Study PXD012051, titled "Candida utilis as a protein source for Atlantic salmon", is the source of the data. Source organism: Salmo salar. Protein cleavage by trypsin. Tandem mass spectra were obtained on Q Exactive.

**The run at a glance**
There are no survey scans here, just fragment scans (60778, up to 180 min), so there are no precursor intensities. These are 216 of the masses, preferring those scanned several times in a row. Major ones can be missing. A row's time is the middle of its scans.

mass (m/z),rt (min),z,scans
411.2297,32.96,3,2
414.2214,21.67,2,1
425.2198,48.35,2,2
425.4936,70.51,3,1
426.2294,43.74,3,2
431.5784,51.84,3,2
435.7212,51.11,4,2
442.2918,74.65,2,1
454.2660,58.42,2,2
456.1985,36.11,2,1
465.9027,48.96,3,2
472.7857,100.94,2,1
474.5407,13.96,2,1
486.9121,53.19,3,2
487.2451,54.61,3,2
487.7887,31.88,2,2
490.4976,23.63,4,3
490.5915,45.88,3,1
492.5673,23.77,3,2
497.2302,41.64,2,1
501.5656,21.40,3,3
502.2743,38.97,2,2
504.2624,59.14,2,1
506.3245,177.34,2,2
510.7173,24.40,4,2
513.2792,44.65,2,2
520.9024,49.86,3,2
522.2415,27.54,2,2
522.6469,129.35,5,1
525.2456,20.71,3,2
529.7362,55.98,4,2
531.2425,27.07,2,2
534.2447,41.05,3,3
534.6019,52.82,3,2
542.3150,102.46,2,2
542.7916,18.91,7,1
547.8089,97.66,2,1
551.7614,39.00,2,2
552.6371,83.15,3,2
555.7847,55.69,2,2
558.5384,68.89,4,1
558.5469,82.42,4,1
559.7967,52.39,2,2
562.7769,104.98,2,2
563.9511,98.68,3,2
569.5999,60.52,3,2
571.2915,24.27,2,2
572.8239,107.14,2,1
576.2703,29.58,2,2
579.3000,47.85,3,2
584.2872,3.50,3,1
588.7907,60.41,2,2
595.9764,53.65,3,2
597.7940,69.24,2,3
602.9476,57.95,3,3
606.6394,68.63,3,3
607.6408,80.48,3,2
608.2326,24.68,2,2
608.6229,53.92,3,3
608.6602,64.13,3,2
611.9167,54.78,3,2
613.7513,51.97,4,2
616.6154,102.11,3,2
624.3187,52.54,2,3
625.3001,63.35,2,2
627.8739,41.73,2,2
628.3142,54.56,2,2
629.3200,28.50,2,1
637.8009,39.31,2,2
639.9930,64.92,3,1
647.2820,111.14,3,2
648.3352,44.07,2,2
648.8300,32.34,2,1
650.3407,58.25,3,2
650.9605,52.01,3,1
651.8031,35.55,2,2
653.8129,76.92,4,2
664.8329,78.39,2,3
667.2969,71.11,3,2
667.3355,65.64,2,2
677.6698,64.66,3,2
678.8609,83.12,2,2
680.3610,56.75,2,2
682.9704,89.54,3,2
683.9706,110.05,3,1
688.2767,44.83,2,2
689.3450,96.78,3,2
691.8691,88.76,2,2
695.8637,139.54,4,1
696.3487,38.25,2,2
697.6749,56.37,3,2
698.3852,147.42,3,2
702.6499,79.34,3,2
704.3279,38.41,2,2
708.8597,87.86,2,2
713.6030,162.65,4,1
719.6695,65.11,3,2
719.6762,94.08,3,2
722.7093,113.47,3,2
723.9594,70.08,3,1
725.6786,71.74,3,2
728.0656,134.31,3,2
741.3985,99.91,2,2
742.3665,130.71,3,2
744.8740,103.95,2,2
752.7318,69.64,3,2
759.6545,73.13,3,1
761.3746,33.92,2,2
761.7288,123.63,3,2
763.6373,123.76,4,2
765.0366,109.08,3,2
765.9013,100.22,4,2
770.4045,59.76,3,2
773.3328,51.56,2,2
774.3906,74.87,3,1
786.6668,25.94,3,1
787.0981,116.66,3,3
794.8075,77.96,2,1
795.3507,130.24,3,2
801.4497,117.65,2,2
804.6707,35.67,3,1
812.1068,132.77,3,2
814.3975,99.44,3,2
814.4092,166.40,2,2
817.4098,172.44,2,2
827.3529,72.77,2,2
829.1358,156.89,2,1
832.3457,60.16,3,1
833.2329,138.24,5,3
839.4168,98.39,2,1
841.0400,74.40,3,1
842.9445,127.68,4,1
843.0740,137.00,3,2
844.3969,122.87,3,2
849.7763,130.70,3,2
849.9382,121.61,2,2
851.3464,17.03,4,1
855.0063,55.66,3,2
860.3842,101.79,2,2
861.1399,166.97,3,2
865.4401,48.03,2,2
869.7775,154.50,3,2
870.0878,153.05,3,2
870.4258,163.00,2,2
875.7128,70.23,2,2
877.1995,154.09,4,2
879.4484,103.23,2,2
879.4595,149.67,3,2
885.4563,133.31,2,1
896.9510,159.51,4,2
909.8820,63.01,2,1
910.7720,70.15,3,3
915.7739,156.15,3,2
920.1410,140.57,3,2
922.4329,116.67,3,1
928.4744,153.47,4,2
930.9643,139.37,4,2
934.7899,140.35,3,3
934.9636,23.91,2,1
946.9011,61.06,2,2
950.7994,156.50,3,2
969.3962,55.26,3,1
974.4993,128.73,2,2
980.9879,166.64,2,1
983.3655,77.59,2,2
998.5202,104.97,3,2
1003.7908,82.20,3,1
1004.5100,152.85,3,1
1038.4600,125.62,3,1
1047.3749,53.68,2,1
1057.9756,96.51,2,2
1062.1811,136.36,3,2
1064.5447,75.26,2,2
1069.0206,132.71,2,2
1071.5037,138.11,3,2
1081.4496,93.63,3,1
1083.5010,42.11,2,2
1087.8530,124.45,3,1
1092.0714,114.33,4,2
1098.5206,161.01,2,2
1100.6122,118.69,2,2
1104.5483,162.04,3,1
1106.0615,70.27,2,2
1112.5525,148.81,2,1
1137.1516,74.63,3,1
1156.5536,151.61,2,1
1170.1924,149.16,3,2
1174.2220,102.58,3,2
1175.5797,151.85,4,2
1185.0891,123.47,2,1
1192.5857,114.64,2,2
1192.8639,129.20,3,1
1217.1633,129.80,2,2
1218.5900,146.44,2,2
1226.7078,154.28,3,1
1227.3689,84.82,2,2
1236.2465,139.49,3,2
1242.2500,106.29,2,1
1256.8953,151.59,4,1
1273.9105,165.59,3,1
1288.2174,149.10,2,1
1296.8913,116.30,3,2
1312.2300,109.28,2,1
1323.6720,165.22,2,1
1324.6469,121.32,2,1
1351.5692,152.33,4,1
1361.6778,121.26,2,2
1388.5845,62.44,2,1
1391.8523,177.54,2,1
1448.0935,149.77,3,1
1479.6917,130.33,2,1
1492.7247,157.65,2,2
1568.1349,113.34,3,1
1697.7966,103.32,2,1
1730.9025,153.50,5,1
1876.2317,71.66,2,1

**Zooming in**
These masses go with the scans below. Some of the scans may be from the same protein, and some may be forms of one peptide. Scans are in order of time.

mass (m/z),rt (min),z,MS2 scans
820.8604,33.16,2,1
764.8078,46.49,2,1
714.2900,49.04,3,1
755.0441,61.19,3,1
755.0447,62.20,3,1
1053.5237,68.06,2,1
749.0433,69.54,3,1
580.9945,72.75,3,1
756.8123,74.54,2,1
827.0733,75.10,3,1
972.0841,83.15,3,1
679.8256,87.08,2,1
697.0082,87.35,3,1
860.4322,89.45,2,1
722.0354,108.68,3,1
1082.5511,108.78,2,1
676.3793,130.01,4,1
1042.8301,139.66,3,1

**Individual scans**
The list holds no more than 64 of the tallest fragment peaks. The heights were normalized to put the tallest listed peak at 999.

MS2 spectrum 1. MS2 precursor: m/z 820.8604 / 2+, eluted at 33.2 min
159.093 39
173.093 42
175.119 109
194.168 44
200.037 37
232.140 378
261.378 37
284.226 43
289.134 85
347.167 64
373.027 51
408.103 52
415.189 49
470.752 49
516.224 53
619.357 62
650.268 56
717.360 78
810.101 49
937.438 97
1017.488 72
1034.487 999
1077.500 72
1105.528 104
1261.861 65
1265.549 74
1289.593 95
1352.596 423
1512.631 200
Suggested sequence: KC[Carbamidomethyl]SC[Carbamidomethyl]APGYALGEDGR (prob. 0.99)
From: Coagulation factor VIIi (f7i, A0ABM3D8P3)
Labelled peaks: y(10) at 1034.487; y(13) at 1352.596; y(2) at 232.140; y(14) at 1512.631; y(1) at 175.119; y(11) at 1105.528; y(9) at 937.438; b(2) at 289.134; y(7) at 717.360; y(12) at 1265.549; y(3) at 347.167; internal-C[Carbamidomethyl]SC[Carbamidomethyl] at 408.103

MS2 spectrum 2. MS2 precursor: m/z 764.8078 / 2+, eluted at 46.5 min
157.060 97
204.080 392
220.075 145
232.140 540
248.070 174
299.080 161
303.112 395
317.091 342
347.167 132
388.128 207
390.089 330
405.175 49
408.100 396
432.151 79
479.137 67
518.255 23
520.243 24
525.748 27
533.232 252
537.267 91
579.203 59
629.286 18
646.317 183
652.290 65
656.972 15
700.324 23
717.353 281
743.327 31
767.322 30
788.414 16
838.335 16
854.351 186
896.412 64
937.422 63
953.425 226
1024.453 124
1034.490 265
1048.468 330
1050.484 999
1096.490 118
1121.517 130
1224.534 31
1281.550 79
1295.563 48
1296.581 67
Suggested sequence: unidentified

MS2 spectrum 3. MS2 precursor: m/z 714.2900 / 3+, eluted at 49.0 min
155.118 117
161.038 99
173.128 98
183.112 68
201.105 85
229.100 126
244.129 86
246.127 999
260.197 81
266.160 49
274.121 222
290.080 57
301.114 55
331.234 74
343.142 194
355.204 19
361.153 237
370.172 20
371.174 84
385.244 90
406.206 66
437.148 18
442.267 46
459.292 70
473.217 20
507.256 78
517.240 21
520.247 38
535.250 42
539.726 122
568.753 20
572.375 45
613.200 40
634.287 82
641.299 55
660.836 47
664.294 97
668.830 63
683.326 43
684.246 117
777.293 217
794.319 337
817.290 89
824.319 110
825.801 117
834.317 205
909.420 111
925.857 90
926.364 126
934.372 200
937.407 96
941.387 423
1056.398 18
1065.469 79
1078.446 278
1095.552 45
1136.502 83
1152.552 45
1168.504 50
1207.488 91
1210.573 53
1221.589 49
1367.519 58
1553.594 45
Suggested sequence: C[Carbamidomethyl]LSLNGEC[Carbamidomethyl]EHFC[Carbamidomethyl]NNSGSR (prob. 0.99)
From: Coagulation factor VIIi (f7i, A0ABM3D8P3)
Labelled peaks: a(2) at 246.127; y(8) at 941.387; y(7) at 794.319; y(9) at 1078.446; b(3) at 361.153; b(2) at 274.121; y(13)^2 at 777.293; y(14)^2 at 834.317; b(8) at 934.372; b(3)-H2O at 343.142; y(16)-NH3^2 13C at 926.364; y(9)^2 at 539.726; y(14)-NH3^2 at 825.801; y(10) at 1207.488; y(16)-NH3^2 at 925.857; y(6) at 634.287; y(4) at 406.206; y(11) at 1367.519; internal-EC[Carbamidomethyl] at 290.080; internal-NGE at 301.114; y(13) at 1553.594; y(5) at 520.247

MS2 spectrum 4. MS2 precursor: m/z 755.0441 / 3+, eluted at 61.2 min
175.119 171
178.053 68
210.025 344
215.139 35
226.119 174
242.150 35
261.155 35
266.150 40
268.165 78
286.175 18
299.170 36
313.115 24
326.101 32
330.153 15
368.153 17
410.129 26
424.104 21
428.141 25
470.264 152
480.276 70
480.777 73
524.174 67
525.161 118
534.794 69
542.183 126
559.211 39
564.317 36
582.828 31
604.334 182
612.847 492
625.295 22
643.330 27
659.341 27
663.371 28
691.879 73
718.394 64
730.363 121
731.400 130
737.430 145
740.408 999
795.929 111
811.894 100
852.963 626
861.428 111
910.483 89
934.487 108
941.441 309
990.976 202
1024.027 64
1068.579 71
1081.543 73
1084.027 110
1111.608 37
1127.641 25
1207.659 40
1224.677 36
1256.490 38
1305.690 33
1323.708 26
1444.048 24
Suggested sequence: TN[Deamidated]GGNNPQPGTPPAPSSPFLRR (prob. 0.90)
From: Coagulation factor VIIi (f7i, A0ABM3D8P3)
Labelled peaks: y(14)^2 at 740.408; y(16)^2 at 852.963; y(11)^2 at 612.847; y(11)-NH3^2 at 604.334; internal-PQ at 226.119; y(1) at 175.119; y(14)-H2O^2 at 731.400; b(6)-NH3 at 542.183; y(15)-NH3^2 at 795.929; y(8)^2 13C at 480.777; y(21)^2 at 1081.543; y(13)^2 at 691.879; y(8)^2 at 480.276; y(20)^2 at 1024.027; internal-PPA at 266.150; y(11)-NH3 at 1207.659; b(6) at 559.211; y(11) at 1224.677; y(10)^2 at 564.317; y(12)^2 at 663.371; b(5)-NH3 at 428.141; y(10) at 1127.641; b(4)-H2O at 313.115

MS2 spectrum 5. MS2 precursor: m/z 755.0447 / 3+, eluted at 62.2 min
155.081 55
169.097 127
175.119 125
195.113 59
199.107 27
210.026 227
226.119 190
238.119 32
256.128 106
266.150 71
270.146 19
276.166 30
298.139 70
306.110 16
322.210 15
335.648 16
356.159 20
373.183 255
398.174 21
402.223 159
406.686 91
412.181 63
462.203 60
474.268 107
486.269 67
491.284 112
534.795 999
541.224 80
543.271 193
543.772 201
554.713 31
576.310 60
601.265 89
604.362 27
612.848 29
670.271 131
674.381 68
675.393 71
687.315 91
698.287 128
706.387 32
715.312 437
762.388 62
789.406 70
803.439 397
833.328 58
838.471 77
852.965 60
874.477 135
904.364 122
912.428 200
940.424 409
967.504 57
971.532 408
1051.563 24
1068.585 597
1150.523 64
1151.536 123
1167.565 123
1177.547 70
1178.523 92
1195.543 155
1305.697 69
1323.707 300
Suggested sequence: RTN[Deamidated]GGNNPQPGTPPAPSSPFLR (prob. 0.95)
From: Coagulation factor VIIi (f7i, A0ABM3D8P3)
Labelled peaks: y(10)^2 at 534.795; y(10) at 1068.585; b(7) at 715.312; b(9) at 940.424; y(9) at 971.532; y(7) at 803.439; y(13) at 1323.707; b(3) at 373.183; a(9) at 912.428; internal-PQ at 226.119; y(7)^2 at 402.223; b(12) at 1195.543; y(8) at 874.477; b(7)-NH3 at 698.287; internal-PA at 169.097; y(1) at 175.119; internal-PGT at 256.128; b(12)-NH3 at 1178.523; b(8)^2 at 406.686; a(7) at 687.315; b(6) at 601.265; internal-PPA at 266.150; y(13)-H2O at 1305.697; y(9)^2 at 486.269; y(11)-H2O^2 at 576.310; b(9)-NH3^2 at 462.203; internal-PP at 195.113; internal-PG at 155.081; internal-PGT-H2O at 238.119; y(6) at 706.387; internal-TP at 199.107; y(10)-NH3 at 1051.563; b(8)-NH3^2 at 398.174; b(3)-NH3 at 356.159

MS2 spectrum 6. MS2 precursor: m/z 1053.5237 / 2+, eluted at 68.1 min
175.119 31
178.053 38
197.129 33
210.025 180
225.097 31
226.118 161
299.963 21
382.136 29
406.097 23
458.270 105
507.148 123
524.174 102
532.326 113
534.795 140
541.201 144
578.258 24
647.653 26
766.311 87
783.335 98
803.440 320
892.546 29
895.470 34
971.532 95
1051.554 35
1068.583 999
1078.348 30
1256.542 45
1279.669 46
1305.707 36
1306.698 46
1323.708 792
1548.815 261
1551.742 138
Relative to scan 5, this peptide measures about 157.08 Da lighter. The peaks in common include scan 5's y(1), y(7), y(9), y(10), y(10)^2 and y(13). Moved by the same mass: scan 5's b(9) to 783.335 (b(8) here).
Suggested sequence: TNGGNNPQPGTPPAPSSPFLR (prob. 0.90)
From: Coagulation factor VIIi (f7i, A0ABM3D8P3)
Labelled peaks: y(10) at 1068.583; y(13) at 1323.708; y(7) at 803.440; y(15) at 1548.815; internal-PQ at 226.118; b(6)-NH3 at 541.201; y(10)^2 at 534.795; y(4) at 532.326; b(8) at 783.335; y(9) at 971.532; b(8)-NH3 at 766.311; y(10)-NH3 at 1051.554; y(1) at 175.119

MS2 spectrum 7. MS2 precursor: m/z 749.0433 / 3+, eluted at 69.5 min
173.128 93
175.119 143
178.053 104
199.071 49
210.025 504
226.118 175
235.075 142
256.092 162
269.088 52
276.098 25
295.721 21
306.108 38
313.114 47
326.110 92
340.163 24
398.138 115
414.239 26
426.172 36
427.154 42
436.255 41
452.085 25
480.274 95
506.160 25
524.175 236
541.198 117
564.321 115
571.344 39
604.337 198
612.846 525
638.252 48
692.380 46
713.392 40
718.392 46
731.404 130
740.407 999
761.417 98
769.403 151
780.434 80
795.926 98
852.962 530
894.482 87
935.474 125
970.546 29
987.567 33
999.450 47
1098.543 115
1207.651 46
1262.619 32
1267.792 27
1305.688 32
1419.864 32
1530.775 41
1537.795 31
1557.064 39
Relative to scan 4, this peptide measures about 18.00 Da lighter. The peaks in common include scan 4's y(1), y(8)^2, y(10)^2, y(11)^2, y(14)^2 and y(16)^2. Shifted by that mass: that scan's b(6) to 541.198.
Suggested sequence: TN[Ammonia-loss]GGNNPQPGTPPAPSSPFLRR (prob. 0.70)
From: Coagulation factor VIIi (f7i, A0ABM3D8P3), if the peptide is right
Labelled peaks: y(14)^2 at 740.407; y(16)^2 at 852.962; y(11)^2 at 612.846; b(6)-NH3 at 524.175; y(11)-NH3^2 at 604.337; internal-PQ at 226.118; b(3) at 256.092; y(1) at 175.119; y(14)-H2O^2 at 731.404; b(6) at 541.198; y(10)^2 at 564.321; y(15)-NH3^2 at 795.926; y(8)^2 at 480.274; internal-N[Ammonia-loss]GGN at 326.110; b(2) at 199.071; b(7) at 638.252; b(4) at 313.114; y(11)-NH3 at 1207.651; b(5) at 427.154; internal-NPQ at 340.163

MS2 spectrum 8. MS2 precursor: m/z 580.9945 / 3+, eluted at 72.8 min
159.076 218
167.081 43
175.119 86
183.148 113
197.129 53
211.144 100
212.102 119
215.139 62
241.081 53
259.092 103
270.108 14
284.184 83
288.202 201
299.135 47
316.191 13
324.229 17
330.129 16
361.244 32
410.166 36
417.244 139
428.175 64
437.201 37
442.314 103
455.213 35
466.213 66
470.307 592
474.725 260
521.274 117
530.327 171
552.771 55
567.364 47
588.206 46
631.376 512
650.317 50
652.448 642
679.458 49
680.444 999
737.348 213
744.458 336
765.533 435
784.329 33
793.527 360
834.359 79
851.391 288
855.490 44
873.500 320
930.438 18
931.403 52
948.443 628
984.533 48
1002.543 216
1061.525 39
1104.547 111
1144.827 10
Suggested sequence: RLTVPILPNSEC[Carbamidomethyl]TLK (prob. 0.99)
From: Coagulation factor VIIi (f7i, A0ABM3D8P3)
Labelled peaks: b(6) at 680.444; a(6) at 652.448; y(8) at 948.443; b(4) at 470.307; a(7) at 765.533; b(7) at 793.527; y(7) at 851.391; y(8)^2 at 474.725; y(6) at 737.348; internal-PN at 212.102; y(4) at 521.274; internal-PI-CO at 183.148; a(4) at 442.314; internal-PI at 211.144; b(5)^2 at 284.184; y(7)-NH3 at 834.359; y(8)-NH3^2 at 466.213; internal-PNSE at 428.175; internal-LT at 215.139; internal-VP at 197.129; y(5) at 650.317; b(5) at 567.364; internal-PNS at 299.135; internal-PNSEC[Carbamidomethyl] at 588.206; y(9) at 1061.525; y(3) at 361.244; y(8)-H2O at 930.438; internal-PIL at 324.229
Probably co-isolated: SAEELTLELR (2+, m/z 580.81): b(2) at 159.076; y(1) at 175.119; y(2) at 288.202; y(3) at 417.244; y(4) at 530.327; y(5) at 631.376; y(6) at 744.458; y(7) at 873.500; y(8) at 1002.543

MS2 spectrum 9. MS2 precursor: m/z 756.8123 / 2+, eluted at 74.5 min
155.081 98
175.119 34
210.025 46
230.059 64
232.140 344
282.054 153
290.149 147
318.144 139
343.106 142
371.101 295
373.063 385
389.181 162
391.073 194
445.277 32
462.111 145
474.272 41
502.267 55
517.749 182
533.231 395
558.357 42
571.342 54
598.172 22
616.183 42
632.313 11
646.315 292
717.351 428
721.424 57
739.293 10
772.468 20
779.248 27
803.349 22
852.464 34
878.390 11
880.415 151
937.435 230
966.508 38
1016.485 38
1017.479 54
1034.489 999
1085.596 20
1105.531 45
Relative to scan 1, the neutral mass is about 128.10 Da lighter. Recurring here: that scan's y(1), y(2), y(7), y(9), y(10) and y(11).
Suggested sequence: C[Carbamidomethyl]SC[Carbamidomethyl]APGYALGEDGR (prob. 0.99)
From: Coagulation factor VIIi (f7i, A0ABM3D8P3)
Labelled peaks: y(10) at 1034.489; y(7) at 717.351; y(5) at 533.231; y(2) at 232.140; y(6) at 646.315; y(9) at 937.435; y(10)^2 at 517.749; internal-APGY at 389.181; y(8) at 880.415; internal-PGY at 318.144; internal-PG at 155.081; b(2)-H2O at 230.059; internal-PGYAL at 502.267; y(11) at 1105.531; y(10)-H2O at 1016.485; y(1) at 175.119

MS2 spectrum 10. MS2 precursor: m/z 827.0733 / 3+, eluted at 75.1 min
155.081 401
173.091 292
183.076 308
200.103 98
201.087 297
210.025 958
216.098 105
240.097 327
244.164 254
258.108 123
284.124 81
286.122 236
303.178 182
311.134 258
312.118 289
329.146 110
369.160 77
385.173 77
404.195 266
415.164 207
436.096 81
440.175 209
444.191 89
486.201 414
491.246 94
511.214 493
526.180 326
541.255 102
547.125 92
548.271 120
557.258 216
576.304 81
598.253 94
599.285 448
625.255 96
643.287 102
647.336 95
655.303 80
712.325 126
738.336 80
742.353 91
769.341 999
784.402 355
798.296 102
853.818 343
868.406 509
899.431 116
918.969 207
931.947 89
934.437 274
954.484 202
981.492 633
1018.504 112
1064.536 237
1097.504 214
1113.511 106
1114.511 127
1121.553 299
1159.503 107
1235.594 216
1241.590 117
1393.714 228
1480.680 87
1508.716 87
Suggested sequence: IPGMEAPMSQAQ[Deamidated]VRLVGGNHC[Carbamidomethyl]PK at M+1 (prob. 0.55); alternatively IPGMEAPMSQAQVRLVGGNHC[Carbamidomethyl]PK at M+2 (prob. 0.25); alternatively IPGMEAPMSQ[Deamidated]AQVRLVGGNHC[Carbamidomethyl]PK at M+1 (prob. 0.10)
The extra dalton could be deamidation or an isotope peak.
From: Coagulation factor VIIi (f7i, A0ABM3D8P3)
Labelled peaks, taking the likeliest candidate: y(7) at 769.341; y(9) at 981.492; y(8) at 868.406; b(6) at 599.285; internal-PGMEA at 486.201; y(3) at 404.195; y(2) at 244.164; internal-PGM at 286.122; y(20)-NH3^2 at 1097.504; internal-PGME at 415.164; b(11) 13C at 1114.511; y(6) at 712.325; internal-QAQ[Deamidated] at 329.146; b(11) at 1113.511; y(4) at 541.255; y(9)^2 at 491.246; internal-PMSQ at 444.191; y(17)-NH3^2 at 931.947; b(14)-NH3 at 1480.680; y(5) at 655.303; y(7)^2 at 385.173

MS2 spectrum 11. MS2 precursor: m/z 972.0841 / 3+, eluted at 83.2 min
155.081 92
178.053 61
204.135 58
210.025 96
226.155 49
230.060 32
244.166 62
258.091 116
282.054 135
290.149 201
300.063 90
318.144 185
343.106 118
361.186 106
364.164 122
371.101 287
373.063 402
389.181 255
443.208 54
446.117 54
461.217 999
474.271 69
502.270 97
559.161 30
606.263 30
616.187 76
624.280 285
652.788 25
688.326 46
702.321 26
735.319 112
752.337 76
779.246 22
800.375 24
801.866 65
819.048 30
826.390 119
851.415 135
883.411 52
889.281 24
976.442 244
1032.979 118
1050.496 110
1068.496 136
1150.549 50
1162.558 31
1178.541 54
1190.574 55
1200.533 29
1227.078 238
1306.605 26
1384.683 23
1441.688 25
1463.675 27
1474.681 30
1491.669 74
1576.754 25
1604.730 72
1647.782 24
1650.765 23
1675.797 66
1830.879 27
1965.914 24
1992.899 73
Suggested sequence: C[Pyro-carbamidomethyl]SC[Carbamidomethyl]APGYALGEDGRQC[Carbamidomethyl]VAQVQYPC[Carbamidomethyl]GK (prob. 0.75)
From: Coagulation factor VIIi (f7i, A0ABM3D8P3), if the peptide is right
Labelled peaks: y(4) at 461.217; b(3)-H2O at 373.063; y(5) at 624.280; internal-QYP at 389.181; y(17)^2 at 976.442; y(22)^2 at 1227.078; internal-PGY at 318.144; y(19)^2 at 1068.496; y(7) at 851.415; y(3) at 364.164; y(18)^2 at 1032.979; internal-PC[Carbamidomethyl] at 258.091; y(6)-NH3 at 735.319; y(9) at 1050.496; internal-PG at 155.081; b(6) at 616.187; y(6) at 752.337; y(2) at 204.135; y(4)-H2O at 443.208; y(21)^2 at 1178.541; y(15)^2 at 883.411; b(5) at 559.161; y(13)-NH3 at 1576.754; y(14) at 1650.765; b(7) at 779.246

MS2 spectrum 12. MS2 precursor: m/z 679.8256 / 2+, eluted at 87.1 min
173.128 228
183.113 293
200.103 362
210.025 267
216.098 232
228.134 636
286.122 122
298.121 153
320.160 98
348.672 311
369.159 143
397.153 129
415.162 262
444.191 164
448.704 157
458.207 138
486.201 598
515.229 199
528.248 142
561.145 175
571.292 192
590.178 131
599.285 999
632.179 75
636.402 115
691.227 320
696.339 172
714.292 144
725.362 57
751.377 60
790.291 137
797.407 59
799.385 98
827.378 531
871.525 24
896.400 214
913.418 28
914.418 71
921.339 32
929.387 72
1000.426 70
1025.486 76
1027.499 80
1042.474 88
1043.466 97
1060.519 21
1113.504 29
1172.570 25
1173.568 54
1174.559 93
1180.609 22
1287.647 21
Suggested sequence: IPGMEAPMSQAQV (prob. 0.98)
From: Coagulation factor VIIi (f7i, A0ABM3D8P3)
Labelled peaks: b(6) at 599.285; y(2)-H2O at 228.134; internal-PGMEA at 486.201; b(8) at 827.378; internal-PGME at 415.162; b(9)-H2O at 896.400; internal-PMSQA at 515.229; a(6) at 571.292; b(7) at 696.339; internal-PMSQ at 444.191; b(5) at 528.248; internal-PGM at 286.122; a(8) at 799.385; b(10) at 1042.474; b(9) at 914.418; b(11) at 1113.504

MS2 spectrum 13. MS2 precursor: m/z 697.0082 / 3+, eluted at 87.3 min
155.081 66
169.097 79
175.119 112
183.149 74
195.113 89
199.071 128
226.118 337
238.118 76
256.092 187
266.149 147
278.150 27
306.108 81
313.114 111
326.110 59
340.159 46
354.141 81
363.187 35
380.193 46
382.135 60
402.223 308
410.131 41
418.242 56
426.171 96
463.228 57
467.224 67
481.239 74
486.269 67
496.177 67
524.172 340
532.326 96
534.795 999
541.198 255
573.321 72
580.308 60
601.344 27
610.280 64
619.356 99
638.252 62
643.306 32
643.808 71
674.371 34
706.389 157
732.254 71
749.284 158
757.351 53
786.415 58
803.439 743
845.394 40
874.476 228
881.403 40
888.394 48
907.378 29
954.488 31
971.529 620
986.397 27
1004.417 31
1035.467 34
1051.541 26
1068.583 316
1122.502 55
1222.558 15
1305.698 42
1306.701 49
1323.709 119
Compared with scan 6, this peptide measures about 17.03 Da lighter. The peaks in common include scan 6's y(1), y(4), y(7), y(9), y(10), y(10)^2 and y(13).
Suggested sequence: TN[Ammonia-loss]GGNNPQPGTPPAPSSPFLR (prob. 0.70)
From: Coagulation factor VIIi (f7i, A0ABM3D8P3), if the peptide is right
Labelled peaks: y(10)^2 at 534.795; y(7) at 803.439; y(9) at 971.529; b(6)-NH3 at 524.172; internal-PQ at 226.118; y(10) at 1068.583; y(7)^2 at 402.223; b(6) at 541.198; y(8) at 874.476; b(3) at 256.092; b(8)-NH3 at 749.284; y(6) at 706.389; internal-PPA at 266.149; b(2) at 199.071; y(13) at 1323.709; y(1) at 175.119; b(4) at 313.114; y(5) at 619.356; y(4) at 532.326; internal-PP at 195.113; internal-PA at 169.097; internal-PQPGT at 481.239; y(9)^2 at 486.269; internal-PG at 155.081; b(7) at 638.252; internal-N[Ammonia-loss]GGN at 326.110; y(7)-NH3 at 786.415; y(3)-NH3 at 418.242; y(13)-H2O 13C at 1306.701; internal-NPQ at 340.159; internal-PQPG at 380.193; y(13)-H2O at 1305.698; b(5)-NH3 at 410.131; y(5)-H2O at 601.344

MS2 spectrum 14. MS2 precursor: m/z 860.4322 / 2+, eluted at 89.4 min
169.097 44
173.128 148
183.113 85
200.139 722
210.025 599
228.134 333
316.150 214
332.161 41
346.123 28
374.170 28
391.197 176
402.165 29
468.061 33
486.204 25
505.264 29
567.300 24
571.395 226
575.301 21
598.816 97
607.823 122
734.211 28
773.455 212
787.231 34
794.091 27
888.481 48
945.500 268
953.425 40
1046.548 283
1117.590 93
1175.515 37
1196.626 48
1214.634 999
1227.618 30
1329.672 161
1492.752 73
Suggested sequence: NLYDPATGDSDIALVR (prob. 0.99)
From: Coagulation factor VIIi (f7i, A0ABM3D8P3)
Labelled peaks: y(12) at 1214.634; a(2) at 200.139; b(2) at 228.134; y(10) at 1046.548; y(9) at 945.500; y(5) at 571.395; internal-SDI at 316.150; y(7) at 773.455; b(3) at 391.197; y(13) at 1329.672; y(12)^2 at 607.823; y(12)-H2O^2 at 598.816; y(11) at 1117.590; y(14) at 1492.752; y(8) at 888.481; y(12)-H2O at 1196.626; internal-PA at 169.097; b(3)-NH3 at 374.170

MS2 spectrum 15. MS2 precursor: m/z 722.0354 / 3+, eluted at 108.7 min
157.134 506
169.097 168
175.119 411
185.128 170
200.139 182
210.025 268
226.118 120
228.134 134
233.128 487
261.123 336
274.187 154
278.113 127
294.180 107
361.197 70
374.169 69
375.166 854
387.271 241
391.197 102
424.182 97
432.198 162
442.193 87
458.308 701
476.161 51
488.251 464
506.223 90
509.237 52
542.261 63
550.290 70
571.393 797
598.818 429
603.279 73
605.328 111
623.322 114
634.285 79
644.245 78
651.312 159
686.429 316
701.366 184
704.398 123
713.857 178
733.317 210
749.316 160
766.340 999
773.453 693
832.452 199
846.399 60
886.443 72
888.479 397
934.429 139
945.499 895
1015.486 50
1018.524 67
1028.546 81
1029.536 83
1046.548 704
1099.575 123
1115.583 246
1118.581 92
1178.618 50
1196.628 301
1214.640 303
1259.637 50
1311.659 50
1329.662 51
Against scan 14, the neutral mass is about 444.23 Da heavier. Recurring here: scan 14's y(5), y(7), y(8), y(9), y(10), y(12) and y(13).
Suggested sequence: AIPYNLYDPATGDSDIALVR (prob. 0.99)
From: Coagulation factor VIIi (f7i, A0ABM3D8P3)
Labelled peaks: internal-PYNLYD at 766.340; y(9) at 945.499; internal-PYN at 375.166; y(5) at 571.393; y(10) at 1046.548; y(4) at 458.308; y(7) at 773.453; a(2) at 157.134; internal-PY-CO at 233.128; internal-IPYN at 488.251; y(12)-H2O^2 at 598.818; y(1) at 175.119; y(8) at 888.479; internal-PY at 261.123; y(12) at 1214.640; y(12)-H2O at 1196.628; y(3) at 387.271; internal-NL-CO at 200.139; b(2) at 185.128; internal-PA at 169.097; internal-PYNLY at 651.312; y(2) at 274.187; internal-NL at 228.134; internal-YN at 278.113; y(11)-H2O at 1099.575; internal-YNL at 391.197; internal-NLYD at 506.223; internal-PATGD at 442.193; y(10)-H2O at 1028.546; y(11)-H2O^2 at 550.290; b(5)-NH3 at 542.261; y(13) at 1329.662; y(13)-H2O at 1311.659
Probably co-isolated: QGGSPWQVMIWR (2+, m/z 722.86): y(2) at 361.197; y(6) at 832.452; y(7) at 1018.524; y(8) at 1115.583; y(10) at 1259.637

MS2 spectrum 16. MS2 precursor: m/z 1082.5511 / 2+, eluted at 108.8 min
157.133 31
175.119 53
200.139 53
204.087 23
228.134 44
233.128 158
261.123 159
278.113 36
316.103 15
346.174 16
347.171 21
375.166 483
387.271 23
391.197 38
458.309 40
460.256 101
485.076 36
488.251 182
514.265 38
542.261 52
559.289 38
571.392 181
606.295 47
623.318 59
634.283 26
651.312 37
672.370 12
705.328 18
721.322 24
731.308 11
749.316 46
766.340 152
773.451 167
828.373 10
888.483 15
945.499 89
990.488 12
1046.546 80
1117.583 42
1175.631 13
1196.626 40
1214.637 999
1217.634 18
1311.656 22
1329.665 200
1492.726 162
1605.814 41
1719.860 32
Same neutral mass as scan 15, at another charge and at about the same time. Recurring here: that scan's y(4), y(5), y(7), y(8), y(9), y(10), y(12) and y(13).
Suggested sequence: AIPYNLYDPATGDSDIALVR (prob. 0.99)
From: Coagulation factor VIIi (f7i, A0ABM3D8P3)
Labelled peaks: y(12) at 1214.637; internal-PYN at 375.166; y(13) at 1329.665; internal-IPYN at 488.251; y(5) at 571.392; y(7) at 773.451; y(14) at 1492.726; internal-PY at 261.123; internal-PY-CO at 233.128; internal-PYNLYD at 766.340; y(9) at 945.499; y(10) at 1046.546; y(1) at 175.119; internal-NL-CO at 200.139; b(5)-NH3 at 542.261; internal-NL at 228.134; y(11) at 1117.583; y(15) at 1605.814; y(12)-H2O at 1196.626; y(4) at 458.309; internal-YNL at 391.197; b(5) at 559.289; internal-PYNLY at 651.312; internal-YN at 278.113; y(16) at 1719.860; a(2) at 157.133; y(3) at 387.271; y(13)-H2O at 1311.656; y(8) at 888.483; b(6) at 672.370; y(18)^2 at 990.488

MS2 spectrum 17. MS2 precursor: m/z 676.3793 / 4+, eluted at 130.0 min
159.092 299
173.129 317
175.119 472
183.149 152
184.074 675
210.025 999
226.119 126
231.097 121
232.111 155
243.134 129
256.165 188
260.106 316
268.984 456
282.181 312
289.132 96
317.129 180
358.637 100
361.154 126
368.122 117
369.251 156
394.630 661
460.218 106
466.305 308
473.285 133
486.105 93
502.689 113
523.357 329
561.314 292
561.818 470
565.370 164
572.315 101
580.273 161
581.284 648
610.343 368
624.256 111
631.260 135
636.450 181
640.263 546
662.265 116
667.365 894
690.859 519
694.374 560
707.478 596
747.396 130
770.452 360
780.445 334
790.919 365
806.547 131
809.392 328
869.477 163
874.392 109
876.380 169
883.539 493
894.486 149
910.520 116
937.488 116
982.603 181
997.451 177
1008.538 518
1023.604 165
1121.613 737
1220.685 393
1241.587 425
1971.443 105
Suggested sequence: KLPLALAVC[Carbamidomethyl]GVSLC[Carbamidomethyl]VLNNLGHALNR (prob. 0.99)
From: Uncharacterized protein zgc:193726 isoform X1 (zgc:193726, A0A1S3N003)
Labelled peaks: y(6) at 667.365; y(10) at 1121.613; b(7) at 707.478; y(12)^2 at 690.859; y(9) at 1008.538; y(1) at 175.119; y(11) at 1220.685; y(5) at 610.343; y(14)^2 at 790.919; y(7) at 780.445; b(5) at 523.357; internal-PLA at 282.181; internal-PLALA at 466.305; y(10)^2 at 561.314; internal-ALA at 256.165; b(6) at 636.450; internal-VC[Carbamidomethyl]G at 317.129; b(10) at 1023.604; internal-PLALAV at 565.370; internal-LALA at 369.251; y(8) at 894.486; y(4) at 473.285; b(8) at 806.547; y(13)^2 at 747.396; internal-SLC[Carbamidomethyl] at 361.154

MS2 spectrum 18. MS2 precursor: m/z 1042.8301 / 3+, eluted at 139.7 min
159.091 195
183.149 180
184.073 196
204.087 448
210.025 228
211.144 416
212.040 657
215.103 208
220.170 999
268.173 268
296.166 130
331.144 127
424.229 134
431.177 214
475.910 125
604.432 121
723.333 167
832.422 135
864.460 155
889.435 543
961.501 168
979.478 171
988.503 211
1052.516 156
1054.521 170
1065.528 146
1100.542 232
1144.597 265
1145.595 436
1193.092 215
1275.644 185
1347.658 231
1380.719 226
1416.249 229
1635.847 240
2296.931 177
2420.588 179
Suggested sequence: GDDGSPLVTYYGTTYFLMGVVGWGKGC[Carbamidomethyl]PK at M+1 (prob. 0.90)
From: Coagulation factor VIIi (f7i, A0ABM3D8P3)
Labelled peaks: y(8) at 889.435; y(11) 13C at 1145.595; y(11) at 1144.597; y(24)^2 at 1347.658; y(21)^2 at 1193.092; y(9) at 988.503; imm(W) at 159.091; y(12) at 1275.644; y(18)^2 at 979.478; b(8)-H2O at 723.333; y(19)-NH3^2 at 1052.516; y(7) at 832.422

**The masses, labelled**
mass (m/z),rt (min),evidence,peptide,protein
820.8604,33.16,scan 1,KC[Carbamidomethyl]SC[Carbamidomethyl]APGYALGEDGR,f7i
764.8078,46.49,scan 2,not assigned,-
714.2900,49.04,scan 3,C[Carbamidomethyl]LSLNGEC[Carbamidomethyl]EHFC[Carbamidomethyl]NNSGSR,f7i
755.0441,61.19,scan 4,TN[Deamidated]GGNNPQPGTPPAPSSPFLRR,f7i
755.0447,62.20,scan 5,RTN[Deamidated]GGNNPQPGTPPAPSSPFLR,f7i
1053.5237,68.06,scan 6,TNGGNNPQPGTPPAPSSPFLR,f7i
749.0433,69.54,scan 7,TN[Ammonia-loss]GGNNPQPGTPPAPSSPFLRR (uncertain),"f7i, if the peptide is right"
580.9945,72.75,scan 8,RLTVPILPNSEC[Carbamidomethyl]TLK,f7i
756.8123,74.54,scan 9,C[Carbamidomethyl]SC[Carbamidomethyl]APGYALGEDGR,f7i
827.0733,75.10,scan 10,IPGMEAPMSQAQ[Deamidated]VRLVGGNHC[Carbamidomethyl]PK at M+1 (uncertain),f7i
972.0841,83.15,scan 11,C[Pyro-carbamidomethyl]SC[Carbamidomethyl]APGYALGEDGRQC[Carbamidomethyl]VAQVQYPC[Carbamidomethyl]GK (uncertain),"f7i, if the peptide is right"
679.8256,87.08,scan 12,IPGMEAPMSQAQV,f7i
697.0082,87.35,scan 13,TN[Ammonia-loss]GGNNPQPGTPPAPSSPFLR (uncertain),"f7i, if the peptide is right"
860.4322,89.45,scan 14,NLYDPATGDSDIALVR,f7i
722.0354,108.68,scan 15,AIPYNLYDPATGDSDIALVR,f7i
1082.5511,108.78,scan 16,AIPYNLYDPATGDSDIALVR,f7i
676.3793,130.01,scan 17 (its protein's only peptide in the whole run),KLPLALAVC[Carbamidomethyl]GVSLC[Carbamidomethyl]VLNNLGHALNR,Uncharacterized protein zgc:193726 isoform X1 (A0A1S3N003) (rests on one peptide)
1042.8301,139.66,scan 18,GDDGSPLVTYYGTTYFLMGVVGWGKGC[Carbamidomethyl]PK at M+1,f7i

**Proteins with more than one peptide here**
- Scans 1, 3, 4, 5, 6, 8, 9, 10, 12, 14, 15, 16 and 18: 12 peptides of Coagulation factor VIIi (f7i, A0ABM3D8P3). These scans cover residues 128-145, 147-161, 174-196, 262-281, 321-357 and 381-409 of its 480 residues. Scans 7, 11 and 13 may belong here too.